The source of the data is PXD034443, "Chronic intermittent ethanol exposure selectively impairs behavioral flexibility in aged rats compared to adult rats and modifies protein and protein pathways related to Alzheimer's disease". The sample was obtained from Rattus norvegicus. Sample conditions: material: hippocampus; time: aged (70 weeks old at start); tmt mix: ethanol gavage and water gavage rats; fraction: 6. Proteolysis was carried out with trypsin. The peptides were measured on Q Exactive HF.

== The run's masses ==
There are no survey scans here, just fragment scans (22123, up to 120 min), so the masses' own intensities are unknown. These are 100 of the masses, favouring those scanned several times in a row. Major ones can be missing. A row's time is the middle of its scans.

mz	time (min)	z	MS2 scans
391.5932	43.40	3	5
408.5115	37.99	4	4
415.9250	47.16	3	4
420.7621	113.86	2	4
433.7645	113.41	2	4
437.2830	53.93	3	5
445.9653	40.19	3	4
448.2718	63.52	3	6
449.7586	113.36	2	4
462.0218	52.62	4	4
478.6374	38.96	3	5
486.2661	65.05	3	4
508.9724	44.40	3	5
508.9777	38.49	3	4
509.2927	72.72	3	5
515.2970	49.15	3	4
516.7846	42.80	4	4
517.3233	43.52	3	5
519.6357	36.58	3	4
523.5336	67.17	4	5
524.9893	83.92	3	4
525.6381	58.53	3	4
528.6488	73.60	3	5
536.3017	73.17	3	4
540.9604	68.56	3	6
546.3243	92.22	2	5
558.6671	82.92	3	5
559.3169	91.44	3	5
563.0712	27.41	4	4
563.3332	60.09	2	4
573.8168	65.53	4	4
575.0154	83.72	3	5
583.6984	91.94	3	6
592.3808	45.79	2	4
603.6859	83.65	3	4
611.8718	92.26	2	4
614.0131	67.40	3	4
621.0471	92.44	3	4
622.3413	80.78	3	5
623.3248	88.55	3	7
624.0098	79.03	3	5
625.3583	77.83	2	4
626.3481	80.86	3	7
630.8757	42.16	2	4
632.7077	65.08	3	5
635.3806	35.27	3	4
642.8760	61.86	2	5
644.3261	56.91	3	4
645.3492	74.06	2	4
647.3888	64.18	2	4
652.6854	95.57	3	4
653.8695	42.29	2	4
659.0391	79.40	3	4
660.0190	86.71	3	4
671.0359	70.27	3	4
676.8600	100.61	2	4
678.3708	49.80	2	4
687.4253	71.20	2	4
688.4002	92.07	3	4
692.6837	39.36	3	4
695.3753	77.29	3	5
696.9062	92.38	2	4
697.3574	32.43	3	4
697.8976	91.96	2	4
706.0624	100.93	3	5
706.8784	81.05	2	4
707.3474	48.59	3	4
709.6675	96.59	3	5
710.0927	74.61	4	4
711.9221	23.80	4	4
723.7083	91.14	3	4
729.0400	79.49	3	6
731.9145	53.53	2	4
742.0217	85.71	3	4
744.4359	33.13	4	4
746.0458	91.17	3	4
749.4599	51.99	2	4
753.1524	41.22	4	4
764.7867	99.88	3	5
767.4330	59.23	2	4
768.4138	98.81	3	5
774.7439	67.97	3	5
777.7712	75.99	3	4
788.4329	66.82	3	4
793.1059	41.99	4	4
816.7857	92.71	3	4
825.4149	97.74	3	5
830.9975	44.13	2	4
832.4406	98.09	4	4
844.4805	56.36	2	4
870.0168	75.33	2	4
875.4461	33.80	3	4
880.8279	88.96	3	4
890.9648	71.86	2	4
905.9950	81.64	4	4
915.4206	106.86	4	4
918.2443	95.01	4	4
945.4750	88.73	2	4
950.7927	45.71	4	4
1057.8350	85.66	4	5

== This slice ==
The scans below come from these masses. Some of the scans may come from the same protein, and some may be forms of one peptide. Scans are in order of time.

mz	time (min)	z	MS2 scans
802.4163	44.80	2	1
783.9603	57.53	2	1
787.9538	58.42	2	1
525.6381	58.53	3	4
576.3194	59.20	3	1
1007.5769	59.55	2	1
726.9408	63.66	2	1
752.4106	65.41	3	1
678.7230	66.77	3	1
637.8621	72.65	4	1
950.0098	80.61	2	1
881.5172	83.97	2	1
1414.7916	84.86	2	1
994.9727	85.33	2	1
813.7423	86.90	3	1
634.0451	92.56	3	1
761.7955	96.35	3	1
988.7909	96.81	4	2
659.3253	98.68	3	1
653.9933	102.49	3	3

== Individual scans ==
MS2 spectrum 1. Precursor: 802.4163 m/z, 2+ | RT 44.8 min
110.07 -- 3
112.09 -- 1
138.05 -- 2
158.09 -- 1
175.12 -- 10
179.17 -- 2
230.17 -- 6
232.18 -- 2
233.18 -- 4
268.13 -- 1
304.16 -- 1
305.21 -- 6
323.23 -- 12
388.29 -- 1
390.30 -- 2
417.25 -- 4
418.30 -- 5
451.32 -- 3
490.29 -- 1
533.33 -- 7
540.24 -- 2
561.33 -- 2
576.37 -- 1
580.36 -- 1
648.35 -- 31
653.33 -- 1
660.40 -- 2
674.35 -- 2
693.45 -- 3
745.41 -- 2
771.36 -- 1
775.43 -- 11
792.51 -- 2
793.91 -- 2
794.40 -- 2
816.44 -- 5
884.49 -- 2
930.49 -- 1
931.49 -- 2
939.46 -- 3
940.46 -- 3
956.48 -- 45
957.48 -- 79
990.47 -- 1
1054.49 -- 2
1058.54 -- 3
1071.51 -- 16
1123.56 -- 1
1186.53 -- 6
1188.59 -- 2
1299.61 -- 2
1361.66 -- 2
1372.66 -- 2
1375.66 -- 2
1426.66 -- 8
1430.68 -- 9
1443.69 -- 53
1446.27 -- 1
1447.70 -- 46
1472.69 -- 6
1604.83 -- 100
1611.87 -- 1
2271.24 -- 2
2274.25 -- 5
Peptide: [+304.2071]-LDDPANQEIER
Confidence in the match: 99%
Other possibilities: n/a
Peak assignments: 175.12 -> y_1; 304.16 -> y_2; 417.25 -> y_3; 674.35 -> y_5; 956.48 -> y_8; 1071.51 -> y_9; 1186.53 -> y_10; 418.30 -> b_1; 533.33 -> b_2; 648.35 -> b_3; 745.41 -> b_4; 816.44 -> b_5; 930.49 -> b_6; 1058.54 -> b_7; 158.09 -> y_1-NH3; 771.36 -> y_6-NH3; 939.46 -> y_8-NH3; 1054.49 -> y_9-NH3; 390.30 -> a_1; 540.24 -> int PANQE; 653.33 -> int PANQEI; 112.09 -> imm(R-NH3); 305.21 -> cleaved tag; 931.49 -> b_6 iso1; 940.46 -> y_8-NH3 iso1

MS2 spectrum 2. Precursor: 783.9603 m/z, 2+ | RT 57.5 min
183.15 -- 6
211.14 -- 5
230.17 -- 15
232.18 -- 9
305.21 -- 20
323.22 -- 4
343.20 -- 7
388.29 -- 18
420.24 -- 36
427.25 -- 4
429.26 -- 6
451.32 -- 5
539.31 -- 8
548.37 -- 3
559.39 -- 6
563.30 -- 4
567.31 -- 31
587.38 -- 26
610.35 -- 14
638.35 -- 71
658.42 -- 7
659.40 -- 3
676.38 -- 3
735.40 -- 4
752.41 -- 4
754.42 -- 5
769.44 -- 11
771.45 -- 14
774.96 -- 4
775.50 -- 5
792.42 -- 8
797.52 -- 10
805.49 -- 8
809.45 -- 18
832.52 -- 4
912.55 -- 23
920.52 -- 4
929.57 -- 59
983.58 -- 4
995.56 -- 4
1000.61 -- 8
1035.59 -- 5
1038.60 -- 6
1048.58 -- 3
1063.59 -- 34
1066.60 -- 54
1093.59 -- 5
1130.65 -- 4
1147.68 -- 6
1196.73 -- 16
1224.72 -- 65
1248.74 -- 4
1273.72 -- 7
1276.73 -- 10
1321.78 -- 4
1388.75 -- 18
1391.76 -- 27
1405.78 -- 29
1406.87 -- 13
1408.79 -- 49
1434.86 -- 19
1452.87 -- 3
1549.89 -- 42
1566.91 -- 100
Peptide: [+304.2071]-DFAPGK[+304.2071]PLN
Confidence in the match: 99%
Other possibilities: n/a
Peak assignments: 343.20 -> y_3; 775.50 -> y_4; 832.52 -> y_5; 929.57 -> y_6; 1000.61 -> y_7; 1147.68 -> y_8; 420.24 -> b_1; 567.31 -> b_2; 638.35 -> b_3; 735.40 -> b_4; 792.42 -> b_5; 1224.72 -> b_6; 1321.78 -> b_7; 1434.86 -> b_8; 912.55 -> y_6-NH3; 983.58 -> y_7-NH3; 1130.65 -> y_8-NH3; 539.31 -> a_2; 610.35 -> a_3; 1196.73 -> a_6; 1406.87 -> a_8; 774.96 -> precursor-H2O(2+); 1566.91 -> precursor; 587.38 -> int PGK[+304.2071]; 658.42 -> int APGK[+304.2071]; 797.52 -> int PGK[+304.2071]PL; 305.21 -> cleaved tag

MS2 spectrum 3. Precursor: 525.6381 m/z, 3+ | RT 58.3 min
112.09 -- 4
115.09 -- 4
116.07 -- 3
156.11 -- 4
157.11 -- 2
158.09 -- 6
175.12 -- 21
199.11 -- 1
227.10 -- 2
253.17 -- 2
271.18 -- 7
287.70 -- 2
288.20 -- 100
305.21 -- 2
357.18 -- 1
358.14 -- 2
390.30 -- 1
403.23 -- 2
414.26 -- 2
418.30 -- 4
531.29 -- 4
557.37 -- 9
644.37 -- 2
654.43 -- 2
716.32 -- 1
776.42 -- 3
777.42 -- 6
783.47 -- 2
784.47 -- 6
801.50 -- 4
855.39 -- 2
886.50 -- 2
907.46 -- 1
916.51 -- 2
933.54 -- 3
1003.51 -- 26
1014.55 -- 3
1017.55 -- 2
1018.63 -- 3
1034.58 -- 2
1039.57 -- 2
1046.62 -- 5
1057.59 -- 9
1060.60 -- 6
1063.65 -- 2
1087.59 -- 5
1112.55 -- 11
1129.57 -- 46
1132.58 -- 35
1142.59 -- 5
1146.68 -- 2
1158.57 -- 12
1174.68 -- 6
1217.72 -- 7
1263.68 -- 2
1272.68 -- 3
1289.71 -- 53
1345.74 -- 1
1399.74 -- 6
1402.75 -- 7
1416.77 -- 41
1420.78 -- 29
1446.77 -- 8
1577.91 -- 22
Peptide: [+304.2071]-LRPEMLQDLR
Confidence in the match: 99%
Other possibilities: n/a
Peak assignments: 175.12 -> y_1; 288.20 -> y_2; 403.23 -> y_3; 531.29 -> y_4; 644.37 -> y_5; 418.30 -> b_1; 287.70 -> b_2(2+); 157.11 -> y_1-H2O; 158.09 -> y_1-NH3; 271.18 -> y_2-NH3; 557.37 -> b_2-NH3; 654.43 -> b_3-NH3; 783.47 -> b_4-NH3; 390.30 -> a_1; 357.18 -> int LQD; 358.14 -> int PEM; 112.09 -> imm(R-NH3); 305.21 -> cleaved tag

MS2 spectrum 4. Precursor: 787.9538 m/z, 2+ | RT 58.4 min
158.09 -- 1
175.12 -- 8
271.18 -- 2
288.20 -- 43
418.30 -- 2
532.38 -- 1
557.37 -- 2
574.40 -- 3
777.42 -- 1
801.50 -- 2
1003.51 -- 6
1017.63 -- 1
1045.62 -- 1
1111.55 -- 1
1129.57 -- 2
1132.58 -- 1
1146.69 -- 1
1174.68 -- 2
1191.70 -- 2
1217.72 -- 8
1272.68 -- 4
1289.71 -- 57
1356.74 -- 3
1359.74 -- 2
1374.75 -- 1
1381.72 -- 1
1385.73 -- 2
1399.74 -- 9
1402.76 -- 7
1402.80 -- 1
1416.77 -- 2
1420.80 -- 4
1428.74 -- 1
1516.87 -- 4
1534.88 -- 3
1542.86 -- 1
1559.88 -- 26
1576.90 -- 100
The same neutral mass as scan 3, at another charge and at about the same time. Recurring here: that scan's b_1, y_1 and y_2.
Peptide: [+304.2071]-LRPEMLQDLR
Confidence in the match: 90%
Other possibilities: n/a
Peak assignments: 175.12 -> y_1; 288.20 -> y_2; 418.30 -> b_1; 574.40 -> b_2; 158.09 -> y_1-NH3; 271.18 -> y_2-NH3; 557.37 -> b_2-NH3

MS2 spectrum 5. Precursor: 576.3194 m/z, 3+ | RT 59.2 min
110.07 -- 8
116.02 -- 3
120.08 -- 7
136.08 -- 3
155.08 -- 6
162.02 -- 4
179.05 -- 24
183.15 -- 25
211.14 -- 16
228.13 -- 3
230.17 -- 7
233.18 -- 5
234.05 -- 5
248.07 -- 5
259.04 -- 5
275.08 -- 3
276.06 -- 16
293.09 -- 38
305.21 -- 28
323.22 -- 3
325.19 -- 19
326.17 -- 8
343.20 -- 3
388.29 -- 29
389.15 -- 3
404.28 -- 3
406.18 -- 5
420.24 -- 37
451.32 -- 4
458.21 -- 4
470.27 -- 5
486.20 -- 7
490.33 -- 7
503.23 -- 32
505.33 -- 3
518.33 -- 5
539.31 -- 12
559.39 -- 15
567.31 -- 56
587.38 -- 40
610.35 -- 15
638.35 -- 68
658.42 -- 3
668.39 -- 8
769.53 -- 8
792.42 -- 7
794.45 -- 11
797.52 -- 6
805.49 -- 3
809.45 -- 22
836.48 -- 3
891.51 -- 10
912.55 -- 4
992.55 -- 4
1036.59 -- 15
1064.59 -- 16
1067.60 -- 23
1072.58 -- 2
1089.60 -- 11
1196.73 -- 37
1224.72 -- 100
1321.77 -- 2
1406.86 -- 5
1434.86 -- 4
Compared with scan 2, the neutral mass is about 160.03 Da heavier. Shared peaks include scan 2's b_1, b_2, b_3, b_5, b_6, b_7 and b_8. Shifted by that mass: scan 2's y_3 to 503.23 (y_4 here), y_5 to 992.55 (y_6 here), y_6 to 1089.60 (y_7 here).
Peptide: [+304.2071]-DFAPGK[+304.2071]PLNC[+57.0215]
Confidence in the match: 99%
Other possibilities: n/a
Peak assignments: 179.05 -> y_1; 293.09 -> y_2; 406.18 -> y_3; 503.23 -> y_4; 992.55 -> y_6; 1089.60 -> y_7; 420.24 -> b_1; 567.31 -> b_2; 638.35 -> b_3; 792.42 -> b_5; 1224.72 -> b_6; 1321.77 -> b_7; 1434.86 -> b_8; 275.08 -> y_2-H2O; 276.06 -> y_2-NH3; 389.15 -> y_3-NH3; 486.20 -> y_4-NH3; 1072.58 -> y_7-NH3; 539.31 -> a_2; 610.35 -> a_3; 1196.73 -> a_6; 1406.86 -> a_8; 155.08 -> int PG; 183.15 -> int PL-CO; 211.14 -> int PL; 228.13 -> int LN; 325.19 -> int PLN; 490.33 -> int GK[+304.2071]; 587.38 -> int PGK[+304.2071]; 658.42 -> int APGK[+304.2071]; 797.52 -> int PGK[+304.2071]PL; 120.08 -> imm(F); 305.21 -> cleaved tag

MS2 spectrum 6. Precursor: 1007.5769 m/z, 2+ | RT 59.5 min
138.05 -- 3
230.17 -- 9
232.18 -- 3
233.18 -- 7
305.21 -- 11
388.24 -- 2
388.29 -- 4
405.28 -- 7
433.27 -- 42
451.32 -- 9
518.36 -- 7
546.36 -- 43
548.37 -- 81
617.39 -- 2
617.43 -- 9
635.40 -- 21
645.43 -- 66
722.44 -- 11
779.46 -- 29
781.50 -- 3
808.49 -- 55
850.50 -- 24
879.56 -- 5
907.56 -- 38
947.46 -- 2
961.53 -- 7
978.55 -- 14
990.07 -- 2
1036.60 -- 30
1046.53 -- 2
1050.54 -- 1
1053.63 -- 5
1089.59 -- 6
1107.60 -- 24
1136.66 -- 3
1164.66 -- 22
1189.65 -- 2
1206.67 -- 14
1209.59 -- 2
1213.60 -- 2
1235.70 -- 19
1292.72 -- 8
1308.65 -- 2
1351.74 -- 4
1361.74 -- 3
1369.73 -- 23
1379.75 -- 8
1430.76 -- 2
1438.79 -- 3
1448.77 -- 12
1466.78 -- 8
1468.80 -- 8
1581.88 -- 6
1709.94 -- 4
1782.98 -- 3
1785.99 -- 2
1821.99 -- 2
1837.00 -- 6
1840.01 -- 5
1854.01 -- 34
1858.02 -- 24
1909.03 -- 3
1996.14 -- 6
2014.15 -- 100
Peptide: [+304.2071]-QLVYVEQAGSSPK[+304.2071]
Confidence in the match: 99%
Other possibilities: n/a
Peak assignments: 451.32 -> y_1; 548.37 -> y_2; 635.40 -> y_3; 722.44 -> y_4; 779.46 -> y_5; 850.50 -> y_6; 978.55 -> y_7; 1107.60 -> y_8; 1206.67 -> y_9; 1369.73 -> y_10; 1468.80 -> y_11; 1581.88 -> y_12; 433.27 -> b_1; 546.36 -> b_2; 645.43 -> b_3; 808.49 -> b_4; 907.56 -> b_5; 1036.60 -> b_6; 1164.66 -> b_7; 1235.70 -> b_8; 1292.72 -> b_9; 1379.75 -> b_10; 1466.78 -> b_11; 617.39 -> y_3-H2O; 961.53 -> y_7-NH3; 1089.59 -> y_8-H2O; 1361.74 -> b_10-H2O; 1448.77 -> b_11-H2O; 405.28 -> a_1; 518.36 -> a_2; 617.43 -> a_3; 879.56 -> a_5; 1136.66 -> a_7; 1438.79 -> a_11; 2014.15 -> precursor; 305.21 -> cleaved tag

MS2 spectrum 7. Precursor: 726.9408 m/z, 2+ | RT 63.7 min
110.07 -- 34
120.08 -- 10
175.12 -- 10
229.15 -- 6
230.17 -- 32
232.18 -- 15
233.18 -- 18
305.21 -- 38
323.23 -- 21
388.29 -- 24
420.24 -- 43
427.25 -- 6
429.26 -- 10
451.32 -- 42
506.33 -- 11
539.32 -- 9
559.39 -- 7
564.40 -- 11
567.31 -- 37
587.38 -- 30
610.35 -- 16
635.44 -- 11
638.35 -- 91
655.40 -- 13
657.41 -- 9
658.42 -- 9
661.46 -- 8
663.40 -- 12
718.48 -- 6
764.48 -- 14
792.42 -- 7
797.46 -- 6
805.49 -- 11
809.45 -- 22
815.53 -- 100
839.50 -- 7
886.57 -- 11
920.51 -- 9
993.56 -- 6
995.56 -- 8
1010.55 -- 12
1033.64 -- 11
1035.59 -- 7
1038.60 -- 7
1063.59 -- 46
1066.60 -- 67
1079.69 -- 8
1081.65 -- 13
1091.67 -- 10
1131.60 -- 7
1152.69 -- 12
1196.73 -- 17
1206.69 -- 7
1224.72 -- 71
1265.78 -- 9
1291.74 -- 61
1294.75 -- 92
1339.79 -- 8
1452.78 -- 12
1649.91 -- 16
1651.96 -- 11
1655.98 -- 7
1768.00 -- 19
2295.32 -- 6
Compared with scan 2, the neutral mass is about 114.04 Da lighter. The peaks in common include that scan's b_1, b_2, b_3, b_5 and b_6. Moved by the same mass: scan 2's y_3 to 229.15 (y_2 here), y_4 to 661.46 (y_3 here), y_5 to 718.48 (y_4 here), y_6 to 815.53 (y_5 here), y_7 to 886.57 (y_6 here).
Peptide: [+304.2071]-DFAPGK[+304.2071]PL
Confidence in the match: 99%
Other possibilities: n/a
Peak assignments: 229.15 -> y_2; 661.46 -> y_3; 718.48 -> y_4; 815.53 -> y_5; 886.57 -> y_6; 1033.64 -> y_7; 420.24 -> b_1; 567.31 -> b_2; 638.35 -> b_3; 792.42 -> b_5; 1224.72 -> b_6; 539.32 -> a_2; 610.35 -> a_3; 1196.73 -> a_6; 587.38 -> int PGK[+304.2071]; 658.42 -> int APGK[+304.2071]; 120.08 -> imm(F); 305.21 -> cleaved tag

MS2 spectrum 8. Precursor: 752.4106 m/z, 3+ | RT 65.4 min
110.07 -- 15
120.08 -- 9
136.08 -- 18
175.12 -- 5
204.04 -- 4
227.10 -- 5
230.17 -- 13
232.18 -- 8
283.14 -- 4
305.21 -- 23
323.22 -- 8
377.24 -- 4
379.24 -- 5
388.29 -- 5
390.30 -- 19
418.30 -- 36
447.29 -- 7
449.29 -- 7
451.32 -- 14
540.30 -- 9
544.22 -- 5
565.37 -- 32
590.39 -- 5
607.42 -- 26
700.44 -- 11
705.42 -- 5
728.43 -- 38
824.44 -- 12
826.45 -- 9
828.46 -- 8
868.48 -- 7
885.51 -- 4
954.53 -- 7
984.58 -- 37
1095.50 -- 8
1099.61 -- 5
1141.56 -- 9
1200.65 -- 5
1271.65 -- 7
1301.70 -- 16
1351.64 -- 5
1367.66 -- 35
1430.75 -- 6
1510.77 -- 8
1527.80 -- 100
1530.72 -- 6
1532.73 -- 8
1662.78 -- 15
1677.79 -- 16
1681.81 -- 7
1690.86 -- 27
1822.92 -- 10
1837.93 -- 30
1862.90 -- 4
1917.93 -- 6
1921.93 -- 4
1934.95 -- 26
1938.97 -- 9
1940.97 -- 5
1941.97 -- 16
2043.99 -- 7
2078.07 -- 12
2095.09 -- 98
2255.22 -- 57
Peptide: [+304.2071]-IFYPETTDVYDRK[+304.2071]
Confidence in the match: 99%
Other possibilities: n/a
Peak assignments: 451.32 -> y_1; 607.42 -> y_2; 885.51 -> y_4; 984.58 -> y_5; 1099.61 -> y_6; 1200.65 -> y_7; 1301.70 -> y_8; 1430.75 -> y_9; 1527.80 -> y_10; 1690.86 -> y_11; 1837.93 -> y_12; 418.30 -> b_1; 565.37 -> b_2; 728.43 -> b_3; 954.53 -> b_5; 1271.65 -> b_8; 590.39 -> y_2-NH3; 705.42 -> y_3-NH3; 868.48 -> y_4-NH3; 1510.77 -> y_10-NH3; 390.30 -> a_1; 700.44 -> a_3; 2255.22 -> precursor; 227.10 -> int PE; 544.22 -> int PETTD; 120.08 -> imm(F); 136.08 -> imm(Y); 305.21 -> cleaved tag

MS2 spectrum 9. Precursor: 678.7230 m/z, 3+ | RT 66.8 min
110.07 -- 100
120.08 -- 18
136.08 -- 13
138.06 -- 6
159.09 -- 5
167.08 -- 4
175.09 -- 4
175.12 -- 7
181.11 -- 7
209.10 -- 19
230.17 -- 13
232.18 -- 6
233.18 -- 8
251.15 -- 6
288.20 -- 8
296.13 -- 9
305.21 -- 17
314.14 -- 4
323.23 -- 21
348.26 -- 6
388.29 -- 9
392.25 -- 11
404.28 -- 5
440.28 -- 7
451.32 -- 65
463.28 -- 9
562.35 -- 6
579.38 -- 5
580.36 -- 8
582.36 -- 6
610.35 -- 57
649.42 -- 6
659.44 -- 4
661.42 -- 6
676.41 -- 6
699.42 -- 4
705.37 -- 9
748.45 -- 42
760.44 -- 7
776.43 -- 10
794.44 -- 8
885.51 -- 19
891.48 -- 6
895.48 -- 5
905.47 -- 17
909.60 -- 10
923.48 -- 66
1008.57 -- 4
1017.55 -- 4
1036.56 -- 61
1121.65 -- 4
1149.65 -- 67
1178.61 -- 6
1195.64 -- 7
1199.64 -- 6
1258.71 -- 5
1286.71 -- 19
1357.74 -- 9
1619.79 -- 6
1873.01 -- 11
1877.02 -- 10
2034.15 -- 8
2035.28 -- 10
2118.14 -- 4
Peptide: [+304.2071]-SAFPSELLHAPEK[+304.2071]
Confidence in the match: 99%
Other possibilities: n/a
Peak assignments: 451.32 -> y_1; 580.36 -> y_2; 748.45 -> y_4; 885.51 -> y_5; 392.25 -> b_1; 463.28 -> b_2; 610.35 -> b_3; 794.44 -> b_5; 923.48 -> b_6; 1036.56 -> b_7; 1149.65 -> b_8; 1286.71 -> b_9; 1357.74 -> b_10; 562.35 -> y_2-H2O; 776.43 -> b_5-H2O; 905.47 -> b_6-H2O; 582.36 -> a_3; 895.48 -> a_6; 1008.57 -> a_7; 1121.65 -> a_8; 1258.71 -> a_9; 2034.15 -> precursor; 181.11 -> int HA-CO; 209.10 -> int HA; 251.15 -> int LH; 296.13 -> int PSE-H2O; 314.14 -> int PSE; 110.07 -> imm(H); 120.08 -> imm(F); 305.21 -> cleaved tag

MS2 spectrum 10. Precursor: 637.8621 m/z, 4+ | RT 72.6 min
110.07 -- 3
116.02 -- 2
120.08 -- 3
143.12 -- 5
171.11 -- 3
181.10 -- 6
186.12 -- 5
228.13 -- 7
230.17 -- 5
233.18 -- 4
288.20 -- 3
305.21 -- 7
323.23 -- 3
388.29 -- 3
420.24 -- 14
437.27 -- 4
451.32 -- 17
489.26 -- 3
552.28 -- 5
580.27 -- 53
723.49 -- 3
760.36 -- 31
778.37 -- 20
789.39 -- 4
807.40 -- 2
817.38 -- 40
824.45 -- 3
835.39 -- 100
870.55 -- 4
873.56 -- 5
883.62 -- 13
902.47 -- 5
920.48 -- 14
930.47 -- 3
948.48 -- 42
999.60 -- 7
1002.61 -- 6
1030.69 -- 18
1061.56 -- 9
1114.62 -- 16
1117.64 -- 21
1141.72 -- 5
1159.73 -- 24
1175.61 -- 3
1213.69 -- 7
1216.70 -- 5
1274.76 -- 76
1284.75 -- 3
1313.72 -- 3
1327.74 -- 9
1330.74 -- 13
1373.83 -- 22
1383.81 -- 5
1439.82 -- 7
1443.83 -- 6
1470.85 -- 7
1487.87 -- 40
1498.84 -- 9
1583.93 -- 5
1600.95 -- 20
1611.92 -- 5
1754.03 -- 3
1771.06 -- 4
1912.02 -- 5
Peptide: [+304.2071]-DC[+57.0215]PTGILNVDEFK[+304.2071]K[+304.2071]
Confidence in the match: 99%
Other possibilities: n/a
Peak assignments: 451.32 -> y_1; 883.62 -> y_2; 1030.69 -> y_3; 1159.73 -> y_4; 1274.76 -> y_5; 1373.83 -> y_6; 1487.87 -> y_7; 1600.95 -> y_8; 1771.06 -> y_10; 420.24 -> b_1; 580.27 -> b_2; 778.37 -> b_4; 835.39 -> b_5; 948.48 -> b_6; 1061.56 -> b_7; 1175.61 -> b_8; 1141.72 -> y_4-H2O; 1470.85 -> y_7-NH3; 1583.93 -> y_8-NH3; 1754.03 -> y_10-NH3; 760.36 -> b_4-H2O; 817.38 -> b_5-H2O; 930.47 -> b_6-H2O; 552.28 -> a_2; 807.40 -> a_5; 920.48 -> a_6; 143.12 -> int GI-CO; 171.11 -> int GI; 228.13 -> int LN; 824.45 -> int DEFK[+304.2071]; 120.08 -> imm(F); 305.21 -> cleaved tag

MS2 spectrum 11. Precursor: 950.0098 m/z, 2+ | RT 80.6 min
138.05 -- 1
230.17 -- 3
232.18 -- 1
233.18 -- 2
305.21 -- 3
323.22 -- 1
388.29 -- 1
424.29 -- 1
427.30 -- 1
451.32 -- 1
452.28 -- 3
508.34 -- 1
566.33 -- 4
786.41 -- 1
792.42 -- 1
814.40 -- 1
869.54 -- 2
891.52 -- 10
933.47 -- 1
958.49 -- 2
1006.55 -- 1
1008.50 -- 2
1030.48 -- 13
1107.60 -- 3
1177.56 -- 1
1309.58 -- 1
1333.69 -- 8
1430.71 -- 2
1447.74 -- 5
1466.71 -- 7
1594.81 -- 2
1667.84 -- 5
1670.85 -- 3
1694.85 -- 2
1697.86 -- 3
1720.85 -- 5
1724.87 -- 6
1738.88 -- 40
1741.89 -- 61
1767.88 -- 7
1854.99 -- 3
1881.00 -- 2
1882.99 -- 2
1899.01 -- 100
Peptide: [+304.2071]-FNPETDFLTGK[+304.2071] + a sodium ion in place of a proton (+21.982 Da) (site open)
Confidence in the match: 40%
Other possibilities: n/a
Peak assignments: 451.32 -> y_1; 508.34 -> y_2; 869.54 -> y_5; 1006.55 -> y_6; 1107.60 -> y_7; 1333.69 -> y_9; 1447.74 -> y_10; 452.28 -> b_1; 566.33 -> b_2; 792.42 -> b_4; 1030.48 -> b_6; 1177.56 -> b_7; 424.29 -> a_1; 1899.01 -> precursor; 305.21 -> cleaved tag

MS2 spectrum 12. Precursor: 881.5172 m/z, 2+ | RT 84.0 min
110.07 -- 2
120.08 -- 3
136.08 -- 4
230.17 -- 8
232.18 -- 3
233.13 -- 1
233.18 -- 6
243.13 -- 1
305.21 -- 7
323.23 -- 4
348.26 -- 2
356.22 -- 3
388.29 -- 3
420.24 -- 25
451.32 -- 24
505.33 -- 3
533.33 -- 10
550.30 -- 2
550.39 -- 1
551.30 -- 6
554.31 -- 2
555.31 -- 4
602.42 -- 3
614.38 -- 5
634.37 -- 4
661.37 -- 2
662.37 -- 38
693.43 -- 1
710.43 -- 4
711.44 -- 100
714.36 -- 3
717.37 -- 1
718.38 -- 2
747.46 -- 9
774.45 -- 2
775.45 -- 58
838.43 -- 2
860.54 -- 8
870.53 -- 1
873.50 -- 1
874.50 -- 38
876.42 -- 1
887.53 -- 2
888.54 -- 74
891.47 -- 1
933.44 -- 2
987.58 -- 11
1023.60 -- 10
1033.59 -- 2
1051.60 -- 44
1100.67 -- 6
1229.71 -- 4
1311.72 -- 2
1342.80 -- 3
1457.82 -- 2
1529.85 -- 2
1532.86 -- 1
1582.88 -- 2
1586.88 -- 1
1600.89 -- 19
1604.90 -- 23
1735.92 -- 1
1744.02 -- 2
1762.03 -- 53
Peptide: [+304.2071]-DIELLYPYK[+304.2071]
Confidence in the match: 99%
Other possibilities: n/a
Peak assignments: 451.32 -> y_1; 614.38 -> y_2; 711.44 -> y_3; 874.50 -> y_4; 987.58 -> y_5; 1100.67 -> y_6; 1229.71 -> y_7; 1342.80 -> y_8; 420.24 -> b_1; 533.33 -> b_2; 662.37 -> b_3; 775.45 -> b_4; 888.54 -> b_5; 1051.60 -> b_6; 1311.72 -> b_8; 693.43 -> y_3-H2O; 870.53 -> b_5-H2O; 1033.59 -> b_6-H2O; 505.33 -> a_2; 634.37 -> a_3; 747.46 -> a_4; 860.54 -> a_5; 1023.60 -> a_6; 1762.03 -> precursor; 243.13 -> int IE; 356.22 -> int IEL; 136.08 -> imm(Y); 305.21 -> cleaved tag

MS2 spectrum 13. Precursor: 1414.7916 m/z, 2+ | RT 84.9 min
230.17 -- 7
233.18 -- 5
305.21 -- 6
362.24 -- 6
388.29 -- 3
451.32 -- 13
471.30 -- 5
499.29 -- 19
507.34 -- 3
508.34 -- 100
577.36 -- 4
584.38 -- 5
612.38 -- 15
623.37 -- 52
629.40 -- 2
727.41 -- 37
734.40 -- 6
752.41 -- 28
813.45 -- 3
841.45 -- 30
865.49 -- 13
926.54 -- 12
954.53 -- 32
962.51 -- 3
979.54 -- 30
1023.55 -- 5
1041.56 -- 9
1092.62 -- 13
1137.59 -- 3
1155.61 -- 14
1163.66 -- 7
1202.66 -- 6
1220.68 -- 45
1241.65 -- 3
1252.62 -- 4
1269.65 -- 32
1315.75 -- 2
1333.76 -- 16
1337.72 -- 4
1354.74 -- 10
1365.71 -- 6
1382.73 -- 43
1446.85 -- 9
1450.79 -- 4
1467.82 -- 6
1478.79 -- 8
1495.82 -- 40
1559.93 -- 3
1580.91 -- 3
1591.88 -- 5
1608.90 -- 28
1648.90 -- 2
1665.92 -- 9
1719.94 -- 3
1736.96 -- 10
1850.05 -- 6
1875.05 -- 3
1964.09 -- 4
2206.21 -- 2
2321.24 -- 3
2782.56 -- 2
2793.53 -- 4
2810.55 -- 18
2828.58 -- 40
Peptide: [+304.2071]-GHLDNISNNLLIGAINIEN[+0.9840]GK[+304.2071]
Confidence in the match: 99%
Other possibilities: n/a
Peak assignments: 451.32 -> y_1; 508.34 -> y_2; 623.37 -> y_3; 752.41 -> y_4; 865.49 -> y_5; 979.54 -> y_6; 1092.62 -> y_7; 1163.66 -> y_8; 1220.68 -> y_9; 1333.76 -> y_10; 1446.85 -> y_11; 1559.93 -> y_12; 1875.05 -> y_15; 362.24 -> b_1; 499.29 -> b_2; 612.38 -> b_3; 727.41 -> b_4; 841.45 -> b_5; 954.53 -> b_6; 1041.56 -> b_7; 1155.61 -> b_8; 1269.65 -> b_9; 1382.73 -> b_10; 1495.82 -> b_11; 1608.90 -> b_12; 1665.92 -> b_13; 1736.96 -> b_14; 1850.05 -> b_15; 1964.09 -> b_16; 2206.21 -> b_18; 2321.24 -> b_19; 734.40 -> y_4-H2O; 962.51 -> y_6-NH3; 1202.66 -> y_9-H2O; 1315.75 -> y_10-H2O; 1023.55 -> b_7-H2O; 1137.59 -> b_8-H2O; 1252.62 -> b_9-NH3; 1365.71 -> b_10-NH3; 1478.79 -> b_11-NH3; 1591.88 -> b_12-NH3; 1648.90 -> b_13-NH3; 1719.94 -> b_14-NH3; 471.30 -> a_2; 584.38 -> a_3; 813.45 -> a_5; 926.54 -> a_6; 1241.65 -> a_9; 1354.74 -> a_10; 1467.82 -> a_11; 1580.91 -> a_12; 2828.58 -> precursor; 305.21 -> cleaved tag

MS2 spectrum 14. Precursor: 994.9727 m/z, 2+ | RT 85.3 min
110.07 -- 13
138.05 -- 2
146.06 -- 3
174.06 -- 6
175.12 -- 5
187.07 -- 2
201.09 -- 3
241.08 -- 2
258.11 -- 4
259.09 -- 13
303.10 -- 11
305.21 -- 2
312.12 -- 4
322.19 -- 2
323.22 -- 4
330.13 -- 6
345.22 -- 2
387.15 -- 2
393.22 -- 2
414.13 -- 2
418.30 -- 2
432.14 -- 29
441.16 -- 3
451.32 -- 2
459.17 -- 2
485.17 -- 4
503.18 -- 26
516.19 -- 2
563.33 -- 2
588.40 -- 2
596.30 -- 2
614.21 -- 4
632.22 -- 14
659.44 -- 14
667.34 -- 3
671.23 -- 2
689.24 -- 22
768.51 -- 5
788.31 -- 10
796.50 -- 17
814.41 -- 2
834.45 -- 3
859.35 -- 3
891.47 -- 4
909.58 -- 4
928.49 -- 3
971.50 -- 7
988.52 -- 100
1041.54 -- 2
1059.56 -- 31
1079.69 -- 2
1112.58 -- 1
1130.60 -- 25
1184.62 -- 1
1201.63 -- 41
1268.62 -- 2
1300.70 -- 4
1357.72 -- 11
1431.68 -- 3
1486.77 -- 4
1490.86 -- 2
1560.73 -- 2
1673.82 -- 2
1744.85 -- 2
Peptide: [+42.0106]-MEEAEGVAAAPGPSSGLAFR
Confidence in the match: 99%
Other possibilities: n/a
Peak assignments: 175.12 -> y_1; 322.19 -> y_2; 393.22 -> y_3; 563.33 -> y_5; 834.45 -> y_8; 891.47 -> y_9; 988.52 -> y_10; 1059.56 -> y_11; 1130.60 -> y_12; 1201.63 -> y_13; 1300.70 -> y_14; 1357.72 -> y_15; 1486.77 -> y_16; 174.06 -> b_1; 303.10 -> b_2; 432.14 -> b_3; 503.18 -> b_4; 632.22 -> b_5; 689.24 -> b_6; 788.31 -> b_7; 859.35 -> b_8; 971.50 -> y_10-NH3; 1041.54 -> y_11-H2O; 1112.58 -> y_12-H2O; 1184.62 -> y_13-NH3; 414.13 -> b_3-H2O; 485.17 -> b_4-H2O; 614.21 -> b_5-H2O; 671.23 -> b_6-H2O; 146.06 -> a_1; 187.07 -> int EG; 201.09 -> int EA; 241.08 -> int EE-H2O; 258.11 -> int AEG; 259.09 -> int EE; 312.12 -> int EEA-H2O; 330.13 -> int EEA; 387.15 -> int EAEG; 459.17 -> int EEAE

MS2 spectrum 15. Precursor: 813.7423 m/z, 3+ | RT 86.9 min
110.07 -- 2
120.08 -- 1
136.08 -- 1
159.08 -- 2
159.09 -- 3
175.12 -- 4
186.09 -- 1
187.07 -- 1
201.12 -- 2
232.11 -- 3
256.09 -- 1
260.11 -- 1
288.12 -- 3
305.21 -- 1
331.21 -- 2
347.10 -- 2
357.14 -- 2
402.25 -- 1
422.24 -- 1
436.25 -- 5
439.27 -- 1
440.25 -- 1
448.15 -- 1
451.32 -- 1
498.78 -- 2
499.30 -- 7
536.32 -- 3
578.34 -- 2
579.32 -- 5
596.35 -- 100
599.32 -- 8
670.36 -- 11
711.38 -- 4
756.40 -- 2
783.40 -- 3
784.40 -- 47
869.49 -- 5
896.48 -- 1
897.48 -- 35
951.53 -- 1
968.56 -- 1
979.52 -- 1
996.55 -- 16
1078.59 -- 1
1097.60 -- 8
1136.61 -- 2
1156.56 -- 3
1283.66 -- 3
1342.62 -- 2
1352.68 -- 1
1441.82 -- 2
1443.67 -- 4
Peptide: [+304.2071]-MYANLVTGEC[+57.0215]VWDPPAGVR
Confidence in the match: 99%
Other possibilities: n/a
Peak assignments: 175.12 -> y_1; 331.21 -> y_3; 402.25 -> y_4; 499.30 -> y_5; 596.35 -> y_6; 711.38 -> y_7; 1156.56 -> y_10; 1342.62 -> y_12; 436.25 -> b_1; 599.32 -> b_2; 670.36 -> b_3; 784.40 -> b_4; 897.48 -> b_5; 996.55 -> b_6; 1097.60 -> b_7; 1283.66 -> b_9; 579.32 -> y_6-NH3; 979.52 -> b_6-NH3; 1136.61 -> b_8-H2O; 756.40 -> a_4; 869.49 -> a_5; 968.56 -> a_6; 159.08 -> int TG; 186.09 -> int AN; 187.07 -> int GE; 201.12 -> int VT; 232.11 -> int C[+57.0215]V-CO; 260.11 -> int C[+57.0215]V; 288.12 -> int TGE; 347.10 -> int GEC[+57.0215]; 422.24 -> int PPAGV; 448.15 -> int TGEC[+57.0215]; 136.08 -> imm(Y); 159.09 -> imm(W); 305.21 -> cleaved tag

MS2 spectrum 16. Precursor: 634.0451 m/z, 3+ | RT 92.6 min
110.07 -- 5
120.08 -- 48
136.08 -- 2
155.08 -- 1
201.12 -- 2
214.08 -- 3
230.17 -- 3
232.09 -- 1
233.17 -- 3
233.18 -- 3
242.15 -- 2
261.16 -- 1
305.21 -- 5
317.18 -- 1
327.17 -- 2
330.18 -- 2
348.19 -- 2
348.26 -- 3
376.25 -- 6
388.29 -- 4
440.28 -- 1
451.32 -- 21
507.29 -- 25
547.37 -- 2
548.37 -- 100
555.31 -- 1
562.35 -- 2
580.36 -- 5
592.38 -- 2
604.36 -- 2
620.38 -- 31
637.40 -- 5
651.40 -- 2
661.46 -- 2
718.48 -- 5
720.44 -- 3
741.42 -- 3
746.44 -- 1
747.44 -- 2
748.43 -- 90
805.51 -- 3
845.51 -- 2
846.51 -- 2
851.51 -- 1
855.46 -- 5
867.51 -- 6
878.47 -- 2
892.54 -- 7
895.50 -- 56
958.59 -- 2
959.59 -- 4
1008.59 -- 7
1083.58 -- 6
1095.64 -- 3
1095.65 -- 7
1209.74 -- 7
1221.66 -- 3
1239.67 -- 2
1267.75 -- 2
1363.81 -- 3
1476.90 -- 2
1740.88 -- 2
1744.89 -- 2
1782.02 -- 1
Peptide: [+304.2071]-AMLQFISSGLPK[+304.2071]
Confidence in the match: 99%
Other possibilities: n/a
Peak assignments: 451.32 -> y_1; 548.37 -> y_2; 661.46 -> y_3; 718.48 -> y_4; 805.51 -> y_5; 892.54 -> y_6; 376.25 -> b_1; 507.29 -> b_2; 620.38 -> b_3; 748.43 -> b_4; 895.50 -> b_5; 1008.59 -> b_6; 1239.67 -> b_9; 878.47 -> b_5-NH3; 1221.66 -> b_9-H2O; 348.26 -> a_1; 592.38 -> a_3; 720.44 -> a_4; 867.51 -> a_5; 201.12 -> int IS; 214.08 -> int SSG-H2O; 232.09 -> int SSG; 233.17 -> int FI-CO; 242.15 -> int LQ; 261.16 -> int FI; 330.18 -> int FIS-H2O; 348.19 -> int FIS; 120.08 -> imm(F); 305.21 -> cleaved tag

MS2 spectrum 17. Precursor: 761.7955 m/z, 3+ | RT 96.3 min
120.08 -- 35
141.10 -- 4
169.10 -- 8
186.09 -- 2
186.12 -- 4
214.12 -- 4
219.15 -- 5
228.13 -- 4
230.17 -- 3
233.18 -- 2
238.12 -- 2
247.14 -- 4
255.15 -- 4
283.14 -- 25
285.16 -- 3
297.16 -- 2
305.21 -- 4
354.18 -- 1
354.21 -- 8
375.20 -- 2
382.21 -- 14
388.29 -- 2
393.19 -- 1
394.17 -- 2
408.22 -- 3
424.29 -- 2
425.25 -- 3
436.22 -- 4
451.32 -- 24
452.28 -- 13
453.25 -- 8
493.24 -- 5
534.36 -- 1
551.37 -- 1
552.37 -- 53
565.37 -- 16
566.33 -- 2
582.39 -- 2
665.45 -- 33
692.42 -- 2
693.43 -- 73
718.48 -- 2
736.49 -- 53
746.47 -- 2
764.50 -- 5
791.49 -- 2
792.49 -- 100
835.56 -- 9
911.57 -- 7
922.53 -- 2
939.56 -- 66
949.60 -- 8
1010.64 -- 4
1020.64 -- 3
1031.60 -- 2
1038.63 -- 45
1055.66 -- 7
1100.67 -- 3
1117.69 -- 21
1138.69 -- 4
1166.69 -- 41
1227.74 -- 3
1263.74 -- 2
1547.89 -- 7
Peptide: [+304.2071]-FLQVFVQPANVAITK[+304.2071]
Confidence in the match: 99%
Other possibilities: n/a
Peak assignments: 451.32 -> y_1; 552.37 -> y_2; 665.45 -> y_3; 736.49 -> y_4; 835.56 -> y_5; 949.60 -> y_6; 1020.64 -> y_7; 1117.69 -> y_8; 452.28 -> b_1; 565.37 -> b_2; 693.43 -> b_3; 792.49 -> b_4; 939.56 -> b_5; 1038.63 -> b_6; 1166.69 -> b_7; 1263.74 -> b_8; 1547.89 -> b_11; 534.36 -> y_2-H2O; 718.48 -> y_4-H2O; 1100.67 -> y_8-NH3; 1227.74 -> y_9-H2O; 922.53 -> b_5-NH3; 424.29 -> a_1; 764.50 -> a_4; 911.57 -> a_5; 1010.64 -> a_6; 1138.69 -> a_7; 141.10 -> int PA-CO; 169.10 -> int PA; 186.09 -> int AN; 186.12 -> int NV-CO; 214.12 -> int NV; 219.15 -> int VF-CO; 228.13 -> int QV; 247.14 -> int VF; 283.14 -> int PAN; 285.16 -> int ANV; 297.16 -> int QPA; 375.20 -> int QVF; 382.21 -> int PANV; 453.25 -> int PANVA; 566.33 -> int PANVAI; 120.08 -> imm(F); 305.21 -> cleaved tag

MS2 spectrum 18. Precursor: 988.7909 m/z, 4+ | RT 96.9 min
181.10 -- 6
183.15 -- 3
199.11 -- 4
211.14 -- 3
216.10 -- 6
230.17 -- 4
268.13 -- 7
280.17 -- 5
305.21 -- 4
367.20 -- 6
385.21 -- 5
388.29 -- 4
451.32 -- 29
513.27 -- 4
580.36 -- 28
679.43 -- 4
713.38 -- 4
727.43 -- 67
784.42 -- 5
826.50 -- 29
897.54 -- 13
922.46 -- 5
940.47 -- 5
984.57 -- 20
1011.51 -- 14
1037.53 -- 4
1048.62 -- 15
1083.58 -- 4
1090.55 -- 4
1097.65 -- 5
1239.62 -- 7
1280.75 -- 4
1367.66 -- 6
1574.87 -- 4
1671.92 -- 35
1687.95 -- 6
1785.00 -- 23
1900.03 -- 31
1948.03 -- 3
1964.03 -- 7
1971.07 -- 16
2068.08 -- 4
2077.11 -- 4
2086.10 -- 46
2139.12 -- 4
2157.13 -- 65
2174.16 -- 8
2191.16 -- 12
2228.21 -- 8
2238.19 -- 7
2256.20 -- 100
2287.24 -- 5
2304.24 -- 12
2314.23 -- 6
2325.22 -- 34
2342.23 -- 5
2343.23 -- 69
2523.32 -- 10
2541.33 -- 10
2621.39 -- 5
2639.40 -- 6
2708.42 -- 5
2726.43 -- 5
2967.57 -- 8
Peptide: [+304.2071]-FNGSTEALDK[+304.2071]LDADAVSPTVSQLSAVFEK[+304.2071]
Confidence in the match: 99%
Other possibilities: n/a
Peak assignments: 451.32 -> y_1; 580.36 -> y_2; 727.43 -> y_3; 826.50 -> y_4; 897.54 -> y_5; 984.57 -> y_6; 1097.65 -> y_7; 940.47 -> b_6; 1011.51 -> b_7; 1239.62 -> b_9; 1671.92 -> b_10; 1785.00 -> b_11; 1900.03 -> b_12; 1971.07 -> b_13; 2086.10 -> b_14; 2157.13 -> b_15; 2256.20 -> b_16; 2343.23 -> b_17; 2541.33 -> b_19; 922.46 -> b_6-H2O; 2068.08 -> b_14-H2O; 2139.12 -> b_15-H2O; 2238.19 -> b_16-H2O; 2325.22 -> b_17-H2O; 2523.32 -> b_19-H2O; 2228.21 -> a_16; 181.10 -> int PT-H2O; 199.11 -> int PT; 216.10 -> int SQ; 385.21 -> int VSPT; 513.27 -> int PTVSQ; 305.21 -> cleaved tag

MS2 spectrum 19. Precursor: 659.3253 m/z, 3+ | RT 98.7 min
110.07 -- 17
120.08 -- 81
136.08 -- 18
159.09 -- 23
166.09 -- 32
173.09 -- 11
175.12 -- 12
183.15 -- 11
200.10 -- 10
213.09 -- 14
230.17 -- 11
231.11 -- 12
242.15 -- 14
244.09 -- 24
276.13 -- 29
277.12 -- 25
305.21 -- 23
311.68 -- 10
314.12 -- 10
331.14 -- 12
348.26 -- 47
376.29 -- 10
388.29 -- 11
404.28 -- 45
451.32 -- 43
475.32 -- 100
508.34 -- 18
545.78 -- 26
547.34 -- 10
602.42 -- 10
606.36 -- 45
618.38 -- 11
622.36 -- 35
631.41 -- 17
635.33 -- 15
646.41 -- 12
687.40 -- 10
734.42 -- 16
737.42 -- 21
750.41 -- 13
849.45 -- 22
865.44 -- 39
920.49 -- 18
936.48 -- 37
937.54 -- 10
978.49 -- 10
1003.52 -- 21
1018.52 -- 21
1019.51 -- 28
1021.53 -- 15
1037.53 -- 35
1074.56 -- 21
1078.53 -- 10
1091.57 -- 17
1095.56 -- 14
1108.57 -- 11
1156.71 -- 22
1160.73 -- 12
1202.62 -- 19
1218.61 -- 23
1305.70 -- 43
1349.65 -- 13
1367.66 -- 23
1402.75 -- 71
Peptide: [+304.2071]-VAM[+15.9949]QDATAQMAMLQF
Confidence in the match: 98%
Other possibilities: n/a
Peak assignments: 166.09 -> y_1; 404.28 -> b_1; 475.32 -> b_2; 622.36 -> b_3; 750.41 -> b_4; 865.44 -> b_5; 936.48 -> b_6; 1037.53 -> b_7; 1108.57 -> b_8; 1367.66 -> b_10; 276.13 -> y_2-H2O; 277.12 -> y_2-NH3; 1019.51 -> b_7-H2O; 1218.61 -> b_9-H2O; 1349.65 -> b_10-H2O; 376.29 -> a_1; 331.14 -> int AQM; 120.08 -> imm(F); 305.21 -> cleaved tag

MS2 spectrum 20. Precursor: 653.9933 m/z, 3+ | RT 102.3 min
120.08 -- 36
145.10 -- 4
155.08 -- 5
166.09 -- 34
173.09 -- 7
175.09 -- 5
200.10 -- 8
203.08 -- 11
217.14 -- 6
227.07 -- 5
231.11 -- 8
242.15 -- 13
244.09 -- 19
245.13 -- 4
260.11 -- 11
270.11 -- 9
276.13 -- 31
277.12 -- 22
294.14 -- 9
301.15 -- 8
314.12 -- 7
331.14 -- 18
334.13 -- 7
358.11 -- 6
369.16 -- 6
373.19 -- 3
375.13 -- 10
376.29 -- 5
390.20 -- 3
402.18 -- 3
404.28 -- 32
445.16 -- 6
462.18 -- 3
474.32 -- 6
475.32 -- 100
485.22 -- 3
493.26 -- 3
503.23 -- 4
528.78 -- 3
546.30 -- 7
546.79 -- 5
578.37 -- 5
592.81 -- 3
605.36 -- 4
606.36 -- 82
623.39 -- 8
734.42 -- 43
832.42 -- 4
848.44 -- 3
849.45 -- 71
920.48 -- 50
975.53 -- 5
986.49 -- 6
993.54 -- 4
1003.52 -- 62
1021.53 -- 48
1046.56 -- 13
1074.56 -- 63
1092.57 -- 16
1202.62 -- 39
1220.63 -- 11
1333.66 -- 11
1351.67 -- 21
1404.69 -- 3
Against scan 19, the neutral mass is about 16.00 Da lighter. The peaks in common include that scan's b_1, b_2 and y_1. Moved by the same mass: scan 19's b_3 to 606.36, b_4 to 734.42, b_5 to 849.45, b_6 to 920.48, b_7 to 1021.53.
Peptide: [+304.2071]-VAMQDATAQMAMLQF
Confidence in the match: 99%
Other possibilities: n/a
Peak assignments: 166.09 -> y_1; 294.14 -> y_2; 404.28 -> b_1; 475.32 -> b_2; 606.36 -> b_3; 734.42 -> b_4; 849.45 -> b_5; 920.48 -> b_6; 1021.53 -> b_7; 1092.57 -> b_8; 1220.63 -> b_9; 1351.67 -> b_10; 276.13 -> y_2-H2O; 277.12 -> y_2-NH3; 390.20 -> y_3-NH3; 832.42 -> b_5-NH3; 1003.52 -> b_7-H2O; 1074.56 -> b_8-H2O; 1202.62 -> b_9-H2O; 1333.66 -> b_10-H2O; 1404.69 -> b_11-H2O; 376.29 -> a_1; 578.37 -> a_3; 993.54 -> a_7; 145.10 -> int AT-CO; 155.08 -> int AT-H2O; 173.09 -> int AT; 175.09 -> int AM-CO; 200.10 -> int AQ; 203.08 -> int AM; 217.14 -> int ML-CO; 242.15 -> int LQ; 244.09 -> int QD; 245.13 -> int ML; 260.11 -> int MQ; 301.15 -> int TAQ; 331.14 -> int AMQ; 334.13 -> int MAM; 373.19 -> int MLQ; 375.13 -> int MQD; 402.18 -> int AQMA; 462.18 -> int QMAM; 120.08 -> imm(F)

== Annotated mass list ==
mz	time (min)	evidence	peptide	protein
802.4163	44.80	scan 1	[+304.2071]-LDDPANQEIER	Aco2
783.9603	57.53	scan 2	[+304.2071]-DFAPGK[+304.2071]PLN	Aco2
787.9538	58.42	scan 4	[+304.2071]-LRPEMLQDLR	Hpca
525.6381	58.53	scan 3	[+304.2071]-LRPEMLQDLR	Hpca
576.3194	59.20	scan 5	[+304.2071]-DFAPGK[+304.2071]PLNC[+57.0215]	Aco2
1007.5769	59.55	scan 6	[+304.2071]-QLVYVEQAGSSPK[+304.2071]	Arhgap39
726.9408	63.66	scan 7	[+304.2071]-DFAPGK[+304.2071]PL	Aco2
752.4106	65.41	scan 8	[+304.2071]-IFYPETTDVYDRK[+304.2071]	Iqgap2
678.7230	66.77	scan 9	[+304.2071]-SAFPSELLHAPEK[+304.2071]	Ephx1
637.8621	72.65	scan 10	[+304.2071]-DC[+57.0215]PTGILNVDEFK[+304.2071]K[+304.2071]	Hpca
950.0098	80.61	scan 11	[+304.2071]-FNPETDFLTGK[+304.2071] with a sodium ion in place of a proton (+21.982 Da); the site is not settled (only a guess)	Aco2, if the peptide is right
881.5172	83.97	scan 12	[+304.2071]-DIELLYPYK[+304.2071]	Ephx1
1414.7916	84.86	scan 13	[+304.2071]-GHLDNISNNLLIGAINIEN[+0.9840]GK[+304.2071]	Aco2
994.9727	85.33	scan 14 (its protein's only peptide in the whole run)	[+42.0106]-MEEAEGVAAAPGPSSGLAFR	Retreg3 (rests on one peptide)
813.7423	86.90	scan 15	[+304.2071]-MYANLVTGEC[+57.0215]VWDPPAGVR	Arhgap39
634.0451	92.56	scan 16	[+304.2071]-AMLQFISSGLPK[+304.2071]	Aco2
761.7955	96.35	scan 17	[+304.2071]-FLQVFVQPANVAITK[+304.2071]	Arhgap39
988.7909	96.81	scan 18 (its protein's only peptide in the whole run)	[+304.2071]-FNGSTEALDK[+304.2071]LDADAVSPTVSQLSAVFEK[+304.2071]	Ppp1r9b (rests on one peptide)
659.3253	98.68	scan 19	[+304.2071]-VAM[+15.9949]QDATAQMAMLQF	Aco2
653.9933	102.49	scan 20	[+304.2071]-VAMQDATAQMAMLQF	Aco2

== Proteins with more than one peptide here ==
- Scans 1, 2, 5, 7, 13, 16, 19 and 20: 7 peptides of Aconitate hydratase, mitochondrial (Aco2, Q9ER34). These scans cover residues 74-84, 96-117, 608-628 and 731-740 of its 780 residues. Scan 11 may belong here too.
- Scans 3, 4 and 10: 2 peptides of Neuron-specific calcium-binding protein hippocalcin (Hpca, P84076). These scans cover residues 8-17 and 37-50 of its 193 residues.
- Scans 6, 15 and 17: 3 peptides of Rho GTPase-activating protein 39 (Arhgap39, A6HSD4). These scans cover residues 44-62, 395-407 and 1043-1057 of its 1203 residues.
- Scans 9 and 12: 2 peptides of Epoxide hydrolase 1 (Ephx1, P07687). These scans cover residues 278-286 and 399-411 of its 455 residues.